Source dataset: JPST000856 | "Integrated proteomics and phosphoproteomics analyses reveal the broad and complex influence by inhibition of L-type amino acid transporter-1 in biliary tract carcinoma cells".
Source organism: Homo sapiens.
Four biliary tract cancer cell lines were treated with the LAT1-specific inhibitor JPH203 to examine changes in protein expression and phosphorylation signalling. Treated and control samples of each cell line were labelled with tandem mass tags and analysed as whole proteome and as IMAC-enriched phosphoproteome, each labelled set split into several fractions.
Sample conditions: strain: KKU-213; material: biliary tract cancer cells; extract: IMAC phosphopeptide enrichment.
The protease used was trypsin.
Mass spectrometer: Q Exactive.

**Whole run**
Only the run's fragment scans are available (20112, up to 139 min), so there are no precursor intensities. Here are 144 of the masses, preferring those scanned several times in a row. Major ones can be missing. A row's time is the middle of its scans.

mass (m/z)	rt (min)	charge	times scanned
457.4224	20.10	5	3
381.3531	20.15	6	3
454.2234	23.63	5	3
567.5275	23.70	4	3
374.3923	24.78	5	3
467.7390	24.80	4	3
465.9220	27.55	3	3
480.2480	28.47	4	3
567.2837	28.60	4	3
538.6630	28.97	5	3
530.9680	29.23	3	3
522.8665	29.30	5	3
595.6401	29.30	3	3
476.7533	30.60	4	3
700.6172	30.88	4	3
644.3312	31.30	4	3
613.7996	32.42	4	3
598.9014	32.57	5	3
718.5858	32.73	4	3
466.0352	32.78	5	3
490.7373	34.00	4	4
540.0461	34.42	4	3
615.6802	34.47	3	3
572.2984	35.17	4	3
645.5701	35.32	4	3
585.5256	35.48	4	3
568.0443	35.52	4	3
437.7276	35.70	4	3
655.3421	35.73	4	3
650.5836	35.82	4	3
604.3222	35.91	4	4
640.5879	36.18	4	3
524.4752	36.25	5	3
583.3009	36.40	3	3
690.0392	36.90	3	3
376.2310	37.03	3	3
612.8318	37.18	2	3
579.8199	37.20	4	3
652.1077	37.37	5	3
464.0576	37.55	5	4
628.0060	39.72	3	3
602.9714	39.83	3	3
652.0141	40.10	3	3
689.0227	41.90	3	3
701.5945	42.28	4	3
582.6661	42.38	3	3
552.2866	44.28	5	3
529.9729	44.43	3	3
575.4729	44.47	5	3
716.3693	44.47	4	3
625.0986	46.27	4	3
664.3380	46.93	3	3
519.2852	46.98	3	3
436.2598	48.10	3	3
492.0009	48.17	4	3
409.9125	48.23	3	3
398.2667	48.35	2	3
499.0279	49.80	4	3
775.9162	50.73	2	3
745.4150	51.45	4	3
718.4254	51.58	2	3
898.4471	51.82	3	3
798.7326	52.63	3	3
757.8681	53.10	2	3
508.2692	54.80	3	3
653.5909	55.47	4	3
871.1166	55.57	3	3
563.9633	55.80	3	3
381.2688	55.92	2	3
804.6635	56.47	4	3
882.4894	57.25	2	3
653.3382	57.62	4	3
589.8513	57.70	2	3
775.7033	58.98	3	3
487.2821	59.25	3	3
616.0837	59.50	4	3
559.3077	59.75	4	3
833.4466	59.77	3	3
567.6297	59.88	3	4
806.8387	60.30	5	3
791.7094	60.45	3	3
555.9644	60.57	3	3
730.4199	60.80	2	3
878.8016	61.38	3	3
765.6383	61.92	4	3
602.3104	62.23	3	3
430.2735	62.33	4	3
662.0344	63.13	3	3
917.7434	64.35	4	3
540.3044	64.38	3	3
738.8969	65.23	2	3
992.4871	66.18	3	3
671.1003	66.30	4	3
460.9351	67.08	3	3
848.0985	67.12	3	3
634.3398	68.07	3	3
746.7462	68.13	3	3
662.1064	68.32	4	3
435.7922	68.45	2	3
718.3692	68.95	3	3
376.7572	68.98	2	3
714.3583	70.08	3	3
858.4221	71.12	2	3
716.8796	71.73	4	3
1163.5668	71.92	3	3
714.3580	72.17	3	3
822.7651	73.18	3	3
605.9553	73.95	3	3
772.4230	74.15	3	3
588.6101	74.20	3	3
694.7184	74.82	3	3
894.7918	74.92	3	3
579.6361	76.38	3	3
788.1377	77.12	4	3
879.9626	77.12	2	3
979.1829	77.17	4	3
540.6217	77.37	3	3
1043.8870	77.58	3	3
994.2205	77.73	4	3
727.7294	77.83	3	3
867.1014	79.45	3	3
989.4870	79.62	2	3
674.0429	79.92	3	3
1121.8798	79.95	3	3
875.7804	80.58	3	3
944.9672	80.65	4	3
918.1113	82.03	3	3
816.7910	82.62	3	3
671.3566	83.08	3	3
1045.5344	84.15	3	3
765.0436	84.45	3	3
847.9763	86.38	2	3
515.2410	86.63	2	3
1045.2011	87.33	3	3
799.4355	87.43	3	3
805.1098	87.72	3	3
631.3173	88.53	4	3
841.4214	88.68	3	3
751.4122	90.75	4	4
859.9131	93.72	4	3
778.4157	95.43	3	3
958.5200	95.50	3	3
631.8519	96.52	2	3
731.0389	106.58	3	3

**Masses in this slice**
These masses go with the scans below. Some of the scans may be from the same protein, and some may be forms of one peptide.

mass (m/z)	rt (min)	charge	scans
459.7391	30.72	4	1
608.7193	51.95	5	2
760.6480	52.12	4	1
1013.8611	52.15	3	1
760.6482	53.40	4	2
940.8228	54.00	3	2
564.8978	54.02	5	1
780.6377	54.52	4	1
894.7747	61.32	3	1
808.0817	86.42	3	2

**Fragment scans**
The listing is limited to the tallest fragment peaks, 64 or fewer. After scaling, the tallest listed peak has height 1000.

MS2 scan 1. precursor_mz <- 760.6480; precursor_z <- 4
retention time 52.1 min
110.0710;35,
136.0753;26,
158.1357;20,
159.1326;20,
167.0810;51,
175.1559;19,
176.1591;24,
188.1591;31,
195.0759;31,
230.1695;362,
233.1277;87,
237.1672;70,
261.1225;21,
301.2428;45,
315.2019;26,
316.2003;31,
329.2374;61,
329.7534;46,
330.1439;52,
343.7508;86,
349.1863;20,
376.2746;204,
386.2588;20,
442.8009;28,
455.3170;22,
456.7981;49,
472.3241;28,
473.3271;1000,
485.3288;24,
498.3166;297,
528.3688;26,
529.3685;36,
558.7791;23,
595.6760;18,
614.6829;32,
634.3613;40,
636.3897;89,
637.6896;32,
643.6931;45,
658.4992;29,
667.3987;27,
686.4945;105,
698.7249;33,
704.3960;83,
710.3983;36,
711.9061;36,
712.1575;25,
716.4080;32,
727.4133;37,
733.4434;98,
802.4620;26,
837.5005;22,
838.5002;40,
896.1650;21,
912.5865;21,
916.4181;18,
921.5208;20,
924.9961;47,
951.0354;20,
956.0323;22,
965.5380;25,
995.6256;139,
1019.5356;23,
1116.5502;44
Match: [+229.1629]-VK[+229.1629]PET[+79.9663]PPRQSHSGSIS[+79.9663]PYPK[+229.1629] (80%); [+229.1629]-VK[+229.1629]PET[+79.9663]PPRQSHSGS[+79.9663]ISPYPK[+229.1629] (10%)
Source protein: Serine/arginine repetitive matrix protein 2 (SRRM2, Q9UQ35)
Fragment annotation for the leading candidate:
376.2746	y1 +K[+229.1629]
473.3271	y2 +P
237.1672	y2^2
636.3897	y3 +Y
733.4434	y4 +P
329.2374	b1 +[+229.1629]-V
686.4945	b2 +K[+229.1629]
343.7508	b2^2
912.5865	b4 +PE
456.7981	b4^2
455.3170	y2-H2O
802.4620	y5-H3PO4
924.9961	y15-H3PO4^2
995.6256	b5-H3PO4
498.3166	b5-H3PO4^2
921.5208	b13-H3PO4^2
301.2428	a1
658.4992	a2
233.1277	internal PY-CO
261.1225	internal PY
110.0710	imm(H)
136.0753	imm(Y)
230.1695	cleaved tag

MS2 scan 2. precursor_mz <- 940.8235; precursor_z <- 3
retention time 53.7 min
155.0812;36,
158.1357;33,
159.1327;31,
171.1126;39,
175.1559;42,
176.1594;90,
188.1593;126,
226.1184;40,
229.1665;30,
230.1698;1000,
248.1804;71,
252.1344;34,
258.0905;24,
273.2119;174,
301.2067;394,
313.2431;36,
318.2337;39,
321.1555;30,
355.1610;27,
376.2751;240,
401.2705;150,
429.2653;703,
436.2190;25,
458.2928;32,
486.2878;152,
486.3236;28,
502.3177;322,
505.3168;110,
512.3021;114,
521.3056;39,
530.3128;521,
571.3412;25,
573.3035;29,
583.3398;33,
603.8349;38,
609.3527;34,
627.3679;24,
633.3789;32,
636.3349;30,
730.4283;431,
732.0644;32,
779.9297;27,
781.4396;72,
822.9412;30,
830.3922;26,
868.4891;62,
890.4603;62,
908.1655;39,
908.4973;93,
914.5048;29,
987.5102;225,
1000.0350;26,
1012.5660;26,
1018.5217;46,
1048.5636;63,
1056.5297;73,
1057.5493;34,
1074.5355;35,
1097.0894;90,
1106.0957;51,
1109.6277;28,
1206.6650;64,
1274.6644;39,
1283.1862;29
Match: [+229.1629]-AQTPPGPSLSGSK[+229.1629]S[+79.9663]PC[+57.0215]PQEK[+229.1629] (40%); [+229.1629]-AQTPPGPSLS[+79.9663]GSK[+229.1629]SPC[+57.0215]PQEK[+229.1629] (25%); [+229.1629]-AQTPPGPSLSGS[+79.9663]K[+229.1629]SPC[+57.0215]PQEK[+229.1629] (25%)
Source protein: Serine/arginine repetitive matrix protein 2 (SRRM2, Q9UQ35)
Fragment annotation for the leading candidate:
376.2751	y1 +K[+229.1629]
505.3168	y2 +E
633.3789	y3 +Q
730.4283	y4 +P
890.4603	y5 +C[+57.0215]
987.5102	y6 +P
301.2067	b1 +[+229.1629]-A
429.2653	b2 +Q
530.3128	b3 +T
627.3679	b4 +P
781.4396	b6 +PG
1056.5297	y7-H3PO4
822.9412	y11-H3PO4^2
1000.0350	y15-H3PO4^2
1048.5636	y16-H3PO4^2
1097.0894	y17-H3PO4^2
512.3021	b3-H2O
609.3527	b4-H2O
868.4891	b14-H3PO4^2
273.2119	a1
401.2705	a2
502.3177	a3
908.1655	precursor-H3PO4^3
155.0812	internal PG
226.1184	internal PQ
252.1344	internal PPG
258.0905	internal PC[+57.0215]
355.1610	internal PQE
436.2190	internal PPGPS
230.1698	cleaved tag
908.4973	precursor-H3PO4^3 13C

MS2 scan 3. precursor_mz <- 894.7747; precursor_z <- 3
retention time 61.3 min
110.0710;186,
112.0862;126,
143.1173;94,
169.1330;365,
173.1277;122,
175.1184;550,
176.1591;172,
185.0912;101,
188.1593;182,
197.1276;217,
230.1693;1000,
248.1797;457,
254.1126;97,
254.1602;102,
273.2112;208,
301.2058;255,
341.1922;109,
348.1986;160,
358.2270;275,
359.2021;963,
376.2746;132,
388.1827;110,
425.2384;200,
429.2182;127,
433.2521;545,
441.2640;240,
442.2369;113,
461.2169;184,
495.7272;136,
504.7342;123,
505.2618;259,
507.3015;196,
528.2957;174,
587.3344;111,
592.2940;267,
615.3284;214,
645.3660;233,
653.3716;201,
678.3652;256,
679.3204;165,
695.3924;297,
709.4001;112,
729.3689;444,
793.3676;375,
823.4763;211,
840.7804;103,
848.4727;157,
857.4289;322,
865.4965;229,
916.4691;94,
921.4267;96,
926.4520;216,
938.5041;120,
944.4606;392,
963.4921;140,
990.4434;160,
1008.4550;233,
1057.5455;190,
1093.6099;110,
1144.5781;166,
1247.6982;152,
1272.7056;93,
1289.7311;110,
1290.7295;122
Match: [+229.1629]-AGM[+15.9949]SSNQSISSPVLDAVPRT[+79.9663]PSR (98%)
Source protein: Serine/arginine repetitive matrix protein 2 (SRRM2, Q9UQ35)
Fragment annotation:
175.1184	y1 +R
359.2021	y3 +PS
301.2058	b1 +[+229.1629]-A
358.2270	b2 +G
505.2618	b3 +M[+15.9949]
592.2940	b4 +S
679.3204	b5 +S
793.3676	b6 +N
921.4267	b7 +Q
1008.4550	b8 +S
341.1922	y3-H2O
442.2369	y4-H3PO4
695.3924	y6-H3PO4
348.1986	y6-H3PO4^2
388.1827	y6-H2O^2
865.4965	y8-H3PO4
433.2521	y8-H3PO4^2
1093.6099	y10-H3PO4
1289.7311	y12-H3PO4
645.3660	y12-H3PO4^2
441.2640	b3-CH4SO
528.2957	b4-CH4SO
615.3284	b5-CH4SO
729.3689	b6-CH4SO
857.4289	b7-CH4SO
944.4606	b8-CH4SO
990.4434	b8-H2O
1057.5455	b9-CH4SO
1144.5781	b10-CH4SO
273.2112	a1
169.1330	internal PV-CO
185.0912	internal SP
197.1276	internal PV
254.1602	internal PR
425.2384	internal PVLD
112.0862	imm(R-NH3)
230.1693	cleaved tag
1290.7295	y12-H3PO4 13C

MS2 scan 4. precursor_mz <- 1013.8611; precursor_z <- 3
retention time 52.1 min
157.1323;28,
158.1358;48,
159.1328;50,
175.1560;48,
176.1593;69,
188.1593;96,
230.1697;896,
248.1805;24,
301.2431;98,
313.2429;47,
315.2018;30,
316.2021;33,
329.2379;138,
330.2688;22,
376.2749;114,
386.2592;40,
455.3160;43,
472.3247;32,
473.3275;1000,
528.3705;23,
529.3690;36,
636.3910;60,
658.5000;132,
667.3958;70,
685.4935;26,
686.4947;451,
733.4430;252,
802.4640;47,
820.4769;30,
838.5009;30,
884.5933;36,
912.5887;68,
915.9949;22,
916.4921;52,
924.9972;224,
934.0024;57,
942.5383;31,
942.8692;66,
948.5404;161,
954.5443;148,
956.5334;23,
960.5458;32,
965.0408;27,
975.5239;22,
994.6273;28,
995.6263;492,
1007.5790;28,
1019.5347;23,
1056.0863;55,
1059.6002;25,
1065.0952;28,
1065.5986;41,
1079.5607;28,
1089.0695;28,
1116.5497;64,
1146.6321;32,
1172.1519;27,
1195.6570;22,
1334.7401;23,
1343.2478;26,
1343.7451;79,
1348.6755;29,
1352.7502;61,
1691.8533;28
Match: [+229.1629]-VK[+229.1629]PET[+79.9663]PPRQSHSGSIS[+79.9663]PYPK[+229.1629] (65%); [+229.1629]-VK[+229.1629]PET[+79.9663]PPRQSHSGS[+79.9663]ISPYPK[+229.1629] (20%); [+229.1629]-VK[+229.1629]PET[+79.9663]PPRQSHS[+79.9663]GSISPYPK[+229.1629] (10%)
Source protein: Serine/arginine repetitive matrix protein 2 (SRRM2, Q9UQ35)
Fragment annotation for the leading candidate:
376.2749	y1 +K[+229.1629]
473.3275	y2 +P
636.3910	y3 +Y
733.4430	y4 +P
329.2379	b1 +[+229.1629]-V
686.4947	b2 +K[+229.1629]
912.5887	b4 +PE
455.3160	y2-H2O
802.4640	y5-H3PO4
1059.6002	y8-H3PO4
1146.6321	y9-H3PO4
924.9972	y15-H3PO4^2
995.6263	b5-H3PO4
965.0408	b14-H3PO4^2
301.2431	a1
658.5000	a2
884.5933	a4
230.1697	cleaved tag

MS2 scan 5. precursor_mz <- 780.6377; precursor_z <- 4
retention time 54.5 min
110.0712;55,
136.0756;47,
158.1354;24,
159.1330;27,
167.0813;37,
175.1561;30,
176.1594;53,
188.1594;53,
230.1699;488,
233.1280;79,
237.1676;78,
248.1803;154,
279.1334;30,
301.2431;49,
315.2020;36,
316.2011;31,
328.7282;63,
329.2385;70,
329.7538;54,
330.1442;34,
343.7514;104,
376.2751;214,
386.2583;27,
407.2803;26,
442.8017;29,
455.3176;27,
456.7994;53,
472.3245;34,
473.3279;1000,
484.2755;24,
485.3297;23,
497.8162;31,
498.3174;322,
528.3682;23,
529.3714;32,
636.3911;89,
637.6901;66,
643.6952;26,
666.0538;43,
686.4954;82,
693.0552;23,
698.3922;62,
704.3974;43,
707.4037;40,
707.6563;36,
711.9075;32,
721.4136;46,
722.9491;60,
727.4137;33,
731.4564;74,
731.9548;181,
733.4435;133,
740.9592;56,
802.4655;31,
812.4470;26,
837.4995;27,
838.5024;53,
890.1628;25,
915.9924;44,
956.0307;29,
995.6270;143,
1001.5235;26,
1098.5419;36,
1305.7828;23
Match: [+229.1629]-VK[+229.1629]PET[+79.9663]PPRQS[+79.9663]HSGSIS[+79.9663]PYPK[+229.1629] (30%); [+229.1629]-VK[+229.1629]PET[+79.9663]PPRQSHS[+79.9663]GSIS[+79.9663]PYPK[+229.1629] (30%); [+229.1629]-VK[+229.1629]PET[+79.9663]PPRQSHSGS[+79.9663]IS[+79.9663]PYPK[+229.1629] (20%); another sequence or form (20%)
Source protein: Serine/arginine repetitive matrix protein 2 (SRRM2, Q9UQ35), if the peptide is right
Fragment annotation for the leading candidate:
376.2751	y1 +K[+229.1629]
473.3279	y2 +P
237.1676	y2^2
636.3911	y3 +Y
733.4435	y4 +P
329.2385	b1 +[+229.1629]-V
686.4954	b2 +K[+229.1629]
343.7514	b2^2
456.7994	b4^2 +PE
455.3176	y2-H2O
802.4655	y5-H3PO4
995.6270	b5-H3PO4
498.3174	b5-H3PO4^2
301.2431	a1
110.0712	imm(H)
136.0756	imm(Y)
230.1699	cleaved tag

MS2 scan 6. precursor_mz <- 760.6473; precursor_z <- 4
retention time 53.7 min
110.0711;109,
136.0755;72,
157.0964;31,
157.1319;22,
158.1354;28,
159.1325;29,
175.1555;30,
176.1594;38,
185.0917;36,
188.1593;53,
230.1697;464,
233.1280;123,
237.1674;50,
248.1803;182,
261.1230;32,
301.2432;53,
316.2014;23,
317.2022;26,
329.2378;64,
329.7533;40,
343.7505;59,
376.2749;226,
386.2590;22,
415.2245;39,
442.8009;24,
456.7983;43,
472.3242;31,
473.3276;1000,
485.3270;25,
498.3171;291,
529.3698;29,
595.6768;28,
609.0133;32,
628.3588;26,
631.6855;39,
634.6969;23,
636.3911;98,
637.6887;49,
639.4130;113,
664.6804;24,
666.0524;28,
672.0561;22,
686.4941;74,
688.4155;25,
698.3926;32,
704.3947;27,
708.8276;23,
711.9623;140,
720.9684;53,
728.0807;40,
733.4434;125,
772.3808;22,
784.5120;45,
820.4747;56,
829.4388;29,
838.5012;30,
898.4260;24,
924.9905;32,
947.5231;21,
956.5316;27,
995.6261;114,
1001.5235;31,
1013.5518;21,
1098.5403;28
Match: [+229.1629]-VK[+229.1629]PET[+79.9663]PPRQS[+79.9663]HSGSISPYPK[+229.1629] (35%); [+229.1629]-VK[+229.1629]PET[+79.9663]PPRQSHS[+79.9663]GSISPYPK[+229.1629] (30%); [+229.1629]-VK[+229.1629]PET[+79.9663]PPRQSHSGS[+79.9663]ISPYPK[+229.1629] (20%); another sequence or form (15%)
Source protein: Serine/arginine repetitive matrix protein 2 (SRRM2, Q9UQ35)
Fragment annotation for the leading candidate:
376.2749	y1 +K[+229.1629]
473.3276	y2 +P
237.1674	y2^2
636.3911	y3 +Y
733.4434	y4 +P
820.4747	y5 +S
329.2378	b1 +[+229.1629]-V
686.4941	b2 +K[+229.1629]
343.7505	b2^2
456.7983	b4^2 +PE
924.9905	y15-H3PO4^2
995.6261	b5-H3PO4
498.3171	b5-H3PO4^2
301.2432	a1
157.0964	internal SP-CO
185.0917	internal SP
233.1280	internal PY-CO
261.1230	internal PY
110.0711	imm(H)
136.0755	imm(Y)
230.1697	cleaved tag

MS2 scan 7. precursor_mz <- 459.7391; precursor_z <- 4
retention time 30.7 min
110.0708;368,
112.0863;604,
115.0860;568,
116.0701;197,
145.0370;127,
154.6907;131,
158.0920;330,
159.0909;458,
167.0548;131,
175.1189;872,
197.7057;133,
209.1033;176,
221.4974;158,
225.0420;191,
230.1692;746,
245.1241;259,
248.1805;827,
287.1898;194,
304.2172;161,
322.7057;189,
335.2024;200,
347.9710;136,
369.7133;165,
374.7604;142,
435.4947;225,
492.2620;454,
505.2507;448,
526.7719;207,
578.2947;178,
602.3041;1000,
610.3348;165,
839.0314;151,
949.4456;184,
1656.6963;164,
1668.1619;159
Match: [+229.1629]-GRSRS[+79.9663]PQRPGWSR (95%)
Source protein: Serine/arginine repetitive matrix protein 2 (SRRM2, Q9UQ35)
Fragment annotation:
175.1189	y1 +R
505.2507	y4 +GWS
602.3041	y5 +P
492.2620	y8^2 +PQR
287.1898	b1 +[+229.1629]-G
158.0920	y1-NH3
245.1241	y2-NH3
526.7719	y9-H3PO4^2
335.2024	b4-NH3^2
112.0863	imm(R-NH3)
159.0909	imm(W)
230.1692	cleaved tag

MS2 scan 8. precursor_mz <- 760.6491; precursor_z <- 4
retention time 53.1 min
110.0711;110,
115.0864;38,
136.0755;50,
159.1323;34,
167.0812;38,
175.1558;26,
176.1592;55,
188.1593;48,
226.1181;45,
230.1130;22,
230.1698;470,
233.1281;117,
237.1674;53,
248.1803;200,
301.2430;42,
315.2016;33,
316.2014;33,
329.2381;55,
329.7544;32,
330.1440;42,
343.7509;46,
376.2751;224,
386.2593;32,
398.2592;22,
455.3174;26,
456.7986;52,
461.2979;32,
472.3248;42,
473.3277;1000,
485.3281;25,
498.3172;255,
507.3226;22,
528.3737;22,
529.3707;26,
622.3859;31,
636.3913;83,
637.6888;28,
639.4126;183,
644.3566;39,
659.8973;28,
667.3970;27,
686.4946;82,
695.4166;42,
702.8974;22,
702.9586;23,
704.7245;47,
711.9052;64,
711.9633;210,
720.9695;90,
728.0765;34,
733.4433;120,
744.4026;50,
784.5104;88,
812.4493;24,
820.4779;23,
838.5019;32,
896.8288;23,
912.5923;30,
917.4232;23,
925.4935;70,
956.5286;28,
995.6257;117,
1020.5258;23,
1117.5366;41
Match: [+229.1629]-VK[+229.1629]PET[+79.9663]PPRQS[+79.9663]HSGSISPYPK[+229.1629] (35%); [+229.1629]-VK[+229.1629]PET[+79.9663]PPRQSHS[+79.9663]GSISPYPK[+229.1629] (30%); [+229.1629]-VK[+229.1629]PET[+79.9663]PPRQSHSGS[+79.9663]ISPYPK[+229.1629] (20%); [+229.1629]-VK[+229.1629]PET[+79.9663]PPRQSHSGSIS[+79.9663]PYPK[+229.1629] (5%)
Source protein: Serine/arginine repetitive matrix protein 2 (SRRM2, Q9UQ35)
Fragment annotation for the leading candidate:
376.2751	y1 +K[+229.1629]
473.3277	y2 +P
237.1674	y2^2
636.3913	y3 +Y
733.4433	y4 +P
820.4779	y5 +S
329.2381	b1 +[+229.1629]-V
686.4946	b2 +K[+229.1629]
343.7509	b2^2
912.5923	b4 +PE
456.7986	b4^2
644.3566	b7^2 +T[+79.9663]PP
455.3174	y2-H2O
995.6257	b5-H3PO4
498.3172	b5-H3PO4^2
301.2430	a1
110.0711	imm(H)
136.0755	imm(Y)
230.1698	cleaved tag

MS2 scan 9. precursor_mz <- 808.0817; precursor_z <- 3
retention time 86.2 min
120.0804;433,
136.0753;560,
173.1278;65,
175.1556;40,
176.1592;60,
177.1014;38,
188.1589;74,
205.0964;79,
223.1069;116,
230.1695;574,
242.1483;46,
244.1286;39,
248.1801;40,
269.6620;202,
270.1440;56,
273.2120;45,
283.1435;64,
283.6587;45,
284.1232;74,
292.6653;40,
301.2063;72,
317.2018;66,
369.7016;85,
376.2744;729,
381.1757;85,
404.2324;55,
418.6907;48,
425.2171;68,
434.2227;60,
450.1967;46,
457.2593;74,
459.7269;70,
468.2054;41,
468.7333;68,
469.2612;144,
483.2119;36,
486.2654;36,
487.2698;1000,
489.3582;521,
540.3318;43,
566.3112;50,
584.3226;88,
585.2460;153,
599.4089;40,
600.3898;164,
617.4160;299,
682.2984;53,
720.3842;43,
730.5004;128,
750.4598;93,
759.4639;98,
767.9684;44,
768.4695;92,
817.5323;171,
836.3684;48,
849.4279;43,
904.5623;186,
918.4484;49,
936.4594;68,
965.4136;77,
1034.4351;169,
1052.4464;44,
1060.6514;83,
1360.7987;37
Match: [+229.1629]-SST[+79.9663]PPGESYFGVSSLQLK[+229.1629] (95%)
Source protein: Serine/arginine repetitive matrix protein 2 (SRRM2, Q9UQ35)
Fragment annotation:
376.2744	y1 +K[+229.1629]
489.3582	y2 +L
617.4160	y3 +Q
730.5004	y4 +L
817.5323	y5 +S
904.5623	y6 +S
1060.6514	y8 +GV
317.2018	b1 +[+229.1629]-S
404.2324	b2 +S
585.2460	b3 +T[+79.9663]
682.2984	b4 +P
836.3684	b6 +PG
965.4136	b7 +E
1052.4464	b8 +S
599.4089	y3-H2O
600.3898	y3-NH3
487.2698	b3-H3PO4
584.3226	b4-H3PO4
1034.4351	b8-H2O
177.1014	internal FG-CO
205.0964	internal FG
242.1483	internal LQ
244.1286	internal GVS
284.1232	internal PGE
381.1757	internal PPGE
468.2054	internal PPGES
120.0804	imm(F)
136.0753	imm(Y)
230.1695	cleaved tag

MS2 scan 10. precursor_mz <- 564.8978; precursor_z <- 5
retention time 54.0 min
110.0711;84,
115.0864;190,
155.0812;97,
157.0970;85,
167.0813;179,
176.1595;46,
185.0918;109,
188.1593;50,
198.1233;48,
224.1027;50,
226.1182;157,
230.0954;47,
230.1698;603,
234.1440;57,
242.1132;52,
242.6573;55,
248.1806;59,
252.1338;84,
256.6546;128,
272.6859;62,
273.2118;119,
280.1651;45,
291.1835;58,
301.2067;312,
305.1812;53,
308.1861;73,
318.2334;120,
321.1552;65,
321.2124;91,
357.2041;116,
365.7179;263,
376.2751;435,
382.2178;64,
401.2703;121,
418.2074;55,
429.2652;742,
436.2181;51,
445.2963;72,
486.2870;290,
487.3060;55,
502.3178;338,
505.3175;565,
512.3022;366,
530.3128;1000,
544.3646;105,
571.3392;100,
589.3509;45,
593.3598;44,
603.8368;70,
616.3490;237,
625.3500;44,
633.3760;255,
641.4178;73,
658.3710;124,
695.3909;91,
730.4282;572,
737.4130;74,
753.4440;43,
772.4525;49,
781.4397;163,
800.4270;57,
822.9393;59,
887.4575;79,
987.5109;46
Match: [+229.1629]-AQTPPGPSLSGSK[+229.1629]S[+79.9663]PC[+57.0215]PQEK[+229.1629] (55%); [+229.1629]-AQTPPGPSLS[+79.9663]GSK[+229.1629]SPC[+57.0215]PQEK[+229.1629] (20%); [+229.1629]-AQTPPGPSLSGS[+79.9663]K[+229.1629]SPC[+57.0215]PQEK[+229.1629] (15%)
Source protein: Serine/arginine repetitive matrix protein 2 (SRRM2, Q9UQ35)
Fragment annotation for the leading candidate:
376.2751	y1 +K[+229.1629]
505.3175	y2 +E
633.3760	y3 +Q
730.4282	y4 +P
365.7179	y4^2
987.5109	y6 +PC[+57.0215]
301.2067	b1 +[+229.1629]-A
429.2652	b2 +Q
530.3128	b3 +T
781.4397	b6 +PPG
487.3060	y2-H2O
616.3490	y3-NH3
308.1861	y3-H2O^2
357.2041	y4-NH3^2
822.9393	y11-H3PO4^2
512.3022	b3-H2O
273.2118	a1
401.2703	a2
502.3178	a3
753.4440	a6
155.0812	internal PG
157.0970	internal PS-CO
167.0813	internal PS-H2O
185.0918	internal PS
198.1233	internal PQ-CO
224.1027	internal GPS-H2O
226.1182	internal PQ
242.1132	internal GPS
252.1338	internal PPG
436.2181	internal PPGPS
445.2963	internal SK[+229.1629]
589.3509	internal SGSK[+229.1629]
230.1698	cleaved tag

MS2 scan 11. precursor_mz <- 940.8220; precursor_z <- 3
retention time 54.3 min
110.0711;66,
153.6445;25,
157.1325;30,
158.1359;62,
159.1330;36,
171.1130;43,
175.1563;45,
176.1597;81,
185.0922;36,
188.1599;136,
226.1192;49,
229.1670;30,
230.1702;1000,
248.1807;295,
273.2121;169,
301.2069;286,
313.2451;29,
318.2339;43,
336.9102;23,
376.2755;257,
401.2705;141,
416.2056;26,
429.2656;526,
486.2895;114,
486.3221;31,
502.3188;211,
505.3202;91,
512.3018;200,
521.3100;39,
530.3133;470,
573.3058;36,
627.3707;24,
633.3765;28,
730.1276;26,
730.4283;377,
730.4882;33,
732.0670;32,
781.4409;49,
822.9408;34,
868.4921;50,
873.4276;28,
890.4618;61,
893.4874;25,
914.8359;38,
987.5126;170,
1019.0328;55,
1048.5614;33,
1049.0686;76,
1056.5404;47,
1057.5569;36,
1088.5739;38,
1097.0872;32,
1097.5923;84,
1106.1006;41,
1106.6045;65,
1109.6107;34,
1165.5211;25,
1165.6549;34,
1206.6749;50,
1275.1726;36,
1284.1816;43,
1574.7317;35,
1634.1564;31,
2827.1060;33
Match: [+229.1629]-AQTPPGPSLSGSK[+229.1629]S[+79.9663]PC[+57.0215]PQEK[+229.1629] (90%); [+229.1629]-AQTPPGPSLSGS[+79.9663]K[+229.1629]SPC[+57.0215]PQEK[+229.1629] (5%)
Source protein: Serine/arginine repetitive matrix protein 2 (SRRM2, Q9UQ35)
Fragment annotation for the leading candidate:
376.2755	y1 +K[+229.1629]
505.3202	y2 +E
633.3765	y3 +Q
730.4283	y4 +P
890.4618	y5 +C[+57.0215]
987.5126	y6 +P
301.2069	b1 +[+229.1629]-A
429.2656	b2 +Q
530.3133	b3 +T
627.3707	b4 +P
781.4409	b6 +PG
873.4276	y5-NH3
1056.5404	y7-H3PO4
822.9408	y11-H3PO4^2
1048.5614	y16-H3PO4^2
1097.0872	y17-H3PO4^2
512.3018	b3-H2O
868.4921	b14-H3PO4^2
273.2121	a1
401.2705	a2
502.3188	a3
185.0922	internal PS
226.1192	internal PQ
230.1702	cleaved tag
1049.0686	y16-H3PO4^2 13C

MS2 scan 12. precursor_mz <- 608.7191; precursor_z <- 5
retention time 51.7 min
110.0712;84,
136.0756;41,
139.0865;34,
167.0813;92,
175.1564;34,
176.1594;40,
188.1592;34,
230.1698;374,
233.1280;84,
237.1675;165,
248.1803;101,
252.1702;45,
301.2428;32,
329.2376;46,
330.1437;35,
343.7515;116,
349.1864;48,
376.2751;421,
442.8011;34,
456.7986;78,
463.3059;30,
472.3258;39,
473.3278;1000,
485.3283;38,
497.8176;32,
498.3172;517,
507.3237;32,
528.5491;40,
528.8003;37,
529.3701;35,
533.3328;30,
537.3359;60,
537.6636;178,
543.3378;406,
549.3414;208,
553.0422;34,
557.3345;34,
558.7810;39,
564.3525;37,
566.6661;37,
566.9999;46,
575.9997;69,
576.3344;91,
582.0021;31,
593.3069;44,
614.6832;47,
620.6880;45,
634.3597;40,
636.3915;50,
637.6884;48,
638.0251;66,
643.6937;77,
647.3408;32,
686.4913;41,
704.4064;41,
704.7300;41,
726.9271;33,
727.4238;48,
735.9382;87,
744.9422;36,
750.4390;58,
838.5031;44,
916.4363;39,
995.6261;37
Match: [+229.1629]-VK[+229.1629]PET[+79.9663]PPRQSHSGSIS[+79.9663]PYPK[+229.1629] (35%); [+229.1629]-VK[+229.1629]PET[+79.9663]PPRQS[+79.9663]HSGSISPYPK[+229.1629] (15%); [+229.1629]-VK[+229.1629]PET[+79.9663]PPRQSHS[+79.9663]GSISPYPK[+229.1629] (10%); [+229.1629]-VK[+229.1629]PET[+79.9663]PPRQSHSGS[+79.9663]ISPYPK[+229.1629] (5%); another sequence or form (35%)
Source protein: Serine/arginine repetitive matrix protein 2 (SRRM2, Q9UQ35), if the peptide is right
Fragment annotation for the leading candidate:
376.2751	y1 +K[+229.1629]
473.3278	y2 +P
237.1675	y2^2
636.3915	y3 +Y
329.2376	b1 +[+229.1629]-V
686.4913	b2 +K[+229.1629]
343.7515	b2^2
456.7986	b4^2 +PE
647.3408	b13^3
995.6261	b5-H3PO4
498.3172	b5-H3PO4^2
301.2428	a1
110.0712	imm(H)
136.0756	imm(Y)
230.1698	cleaved tag

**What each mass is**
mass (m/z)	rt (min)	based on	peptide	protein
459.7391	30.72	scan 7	[+229.1629]-GRSRS[+79.9663]PQRPGWSR	SRRM2
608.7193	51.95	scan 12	[+229.1629]-VK[+229.1629]PET[+79.9663]PPRQSHSGSIS[+79.9663]PYPK[+229.1629] (only a guess)	SRRM2, if the peptide is right
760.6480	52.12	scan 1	[+229.1629]-VK[+229.1629]PET[+79.9663]PPRQSHSGSIS[+79.9663]PYPK[+229.1629] (site uncertain)	SRRM2
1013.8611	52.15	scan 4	[+229.1629]-VK[+229.1629]PET[+79.9663]PPRQSHSGSIS[+79.9663]PYPK[+229.1629] (site uncertain)	SRRM2
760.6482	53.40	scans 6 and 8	[+229.1629]-VK[+229.1629]PET[+79.9663]PPRQS[+79.9663]HSGSISPYPK[+229.1629] (site uncertain)	SRRM2
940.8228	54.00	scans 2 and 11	[+229.1629]-AQTPPGPSLSGSK[+229.1629]S[+79.9663]PC[+57.0215]PQEK[+229.1629] (site uncertain)	SRRM2
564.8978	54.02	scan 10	[+229.1629]-AQTPPGPSLSGSK[+229.1629]S[+79.9663]PC[+57.0215]PQEK[+229.1629] (site uncertain)	SRRM2
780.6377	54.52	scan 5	[+229.1629]-VK[+229.1629]PET[+79.9663]PPRQS[+79.9663]HSGSIS[+79.9663]PYPK[+229.1629] (only a guess)	SRRM2, if the peptide is right
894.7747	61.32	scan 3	[+229.1629]-AGM[+15.9949]SSNQSISSPVLDAVPRT[+79.9663]PSR	SRRM2
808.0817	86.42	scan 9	[+229.1629]-SST[+79.9663]PPGESYFGVSSLQLK[+229.1629]	SRRM2

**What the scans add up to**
- Scans 1, 2, 3, 4, 6, 7, 8, 9, 10 and 11: 5 peptides of Serine/arginine repetitive matrix protein 2 (SRRM2, Q9UQ35). These scans cover residues 532-544, 979-998, 1001-1020, 1041-1058 and 1394-1416 of its 2752 residues. Scans 5 and 12 may belong here too.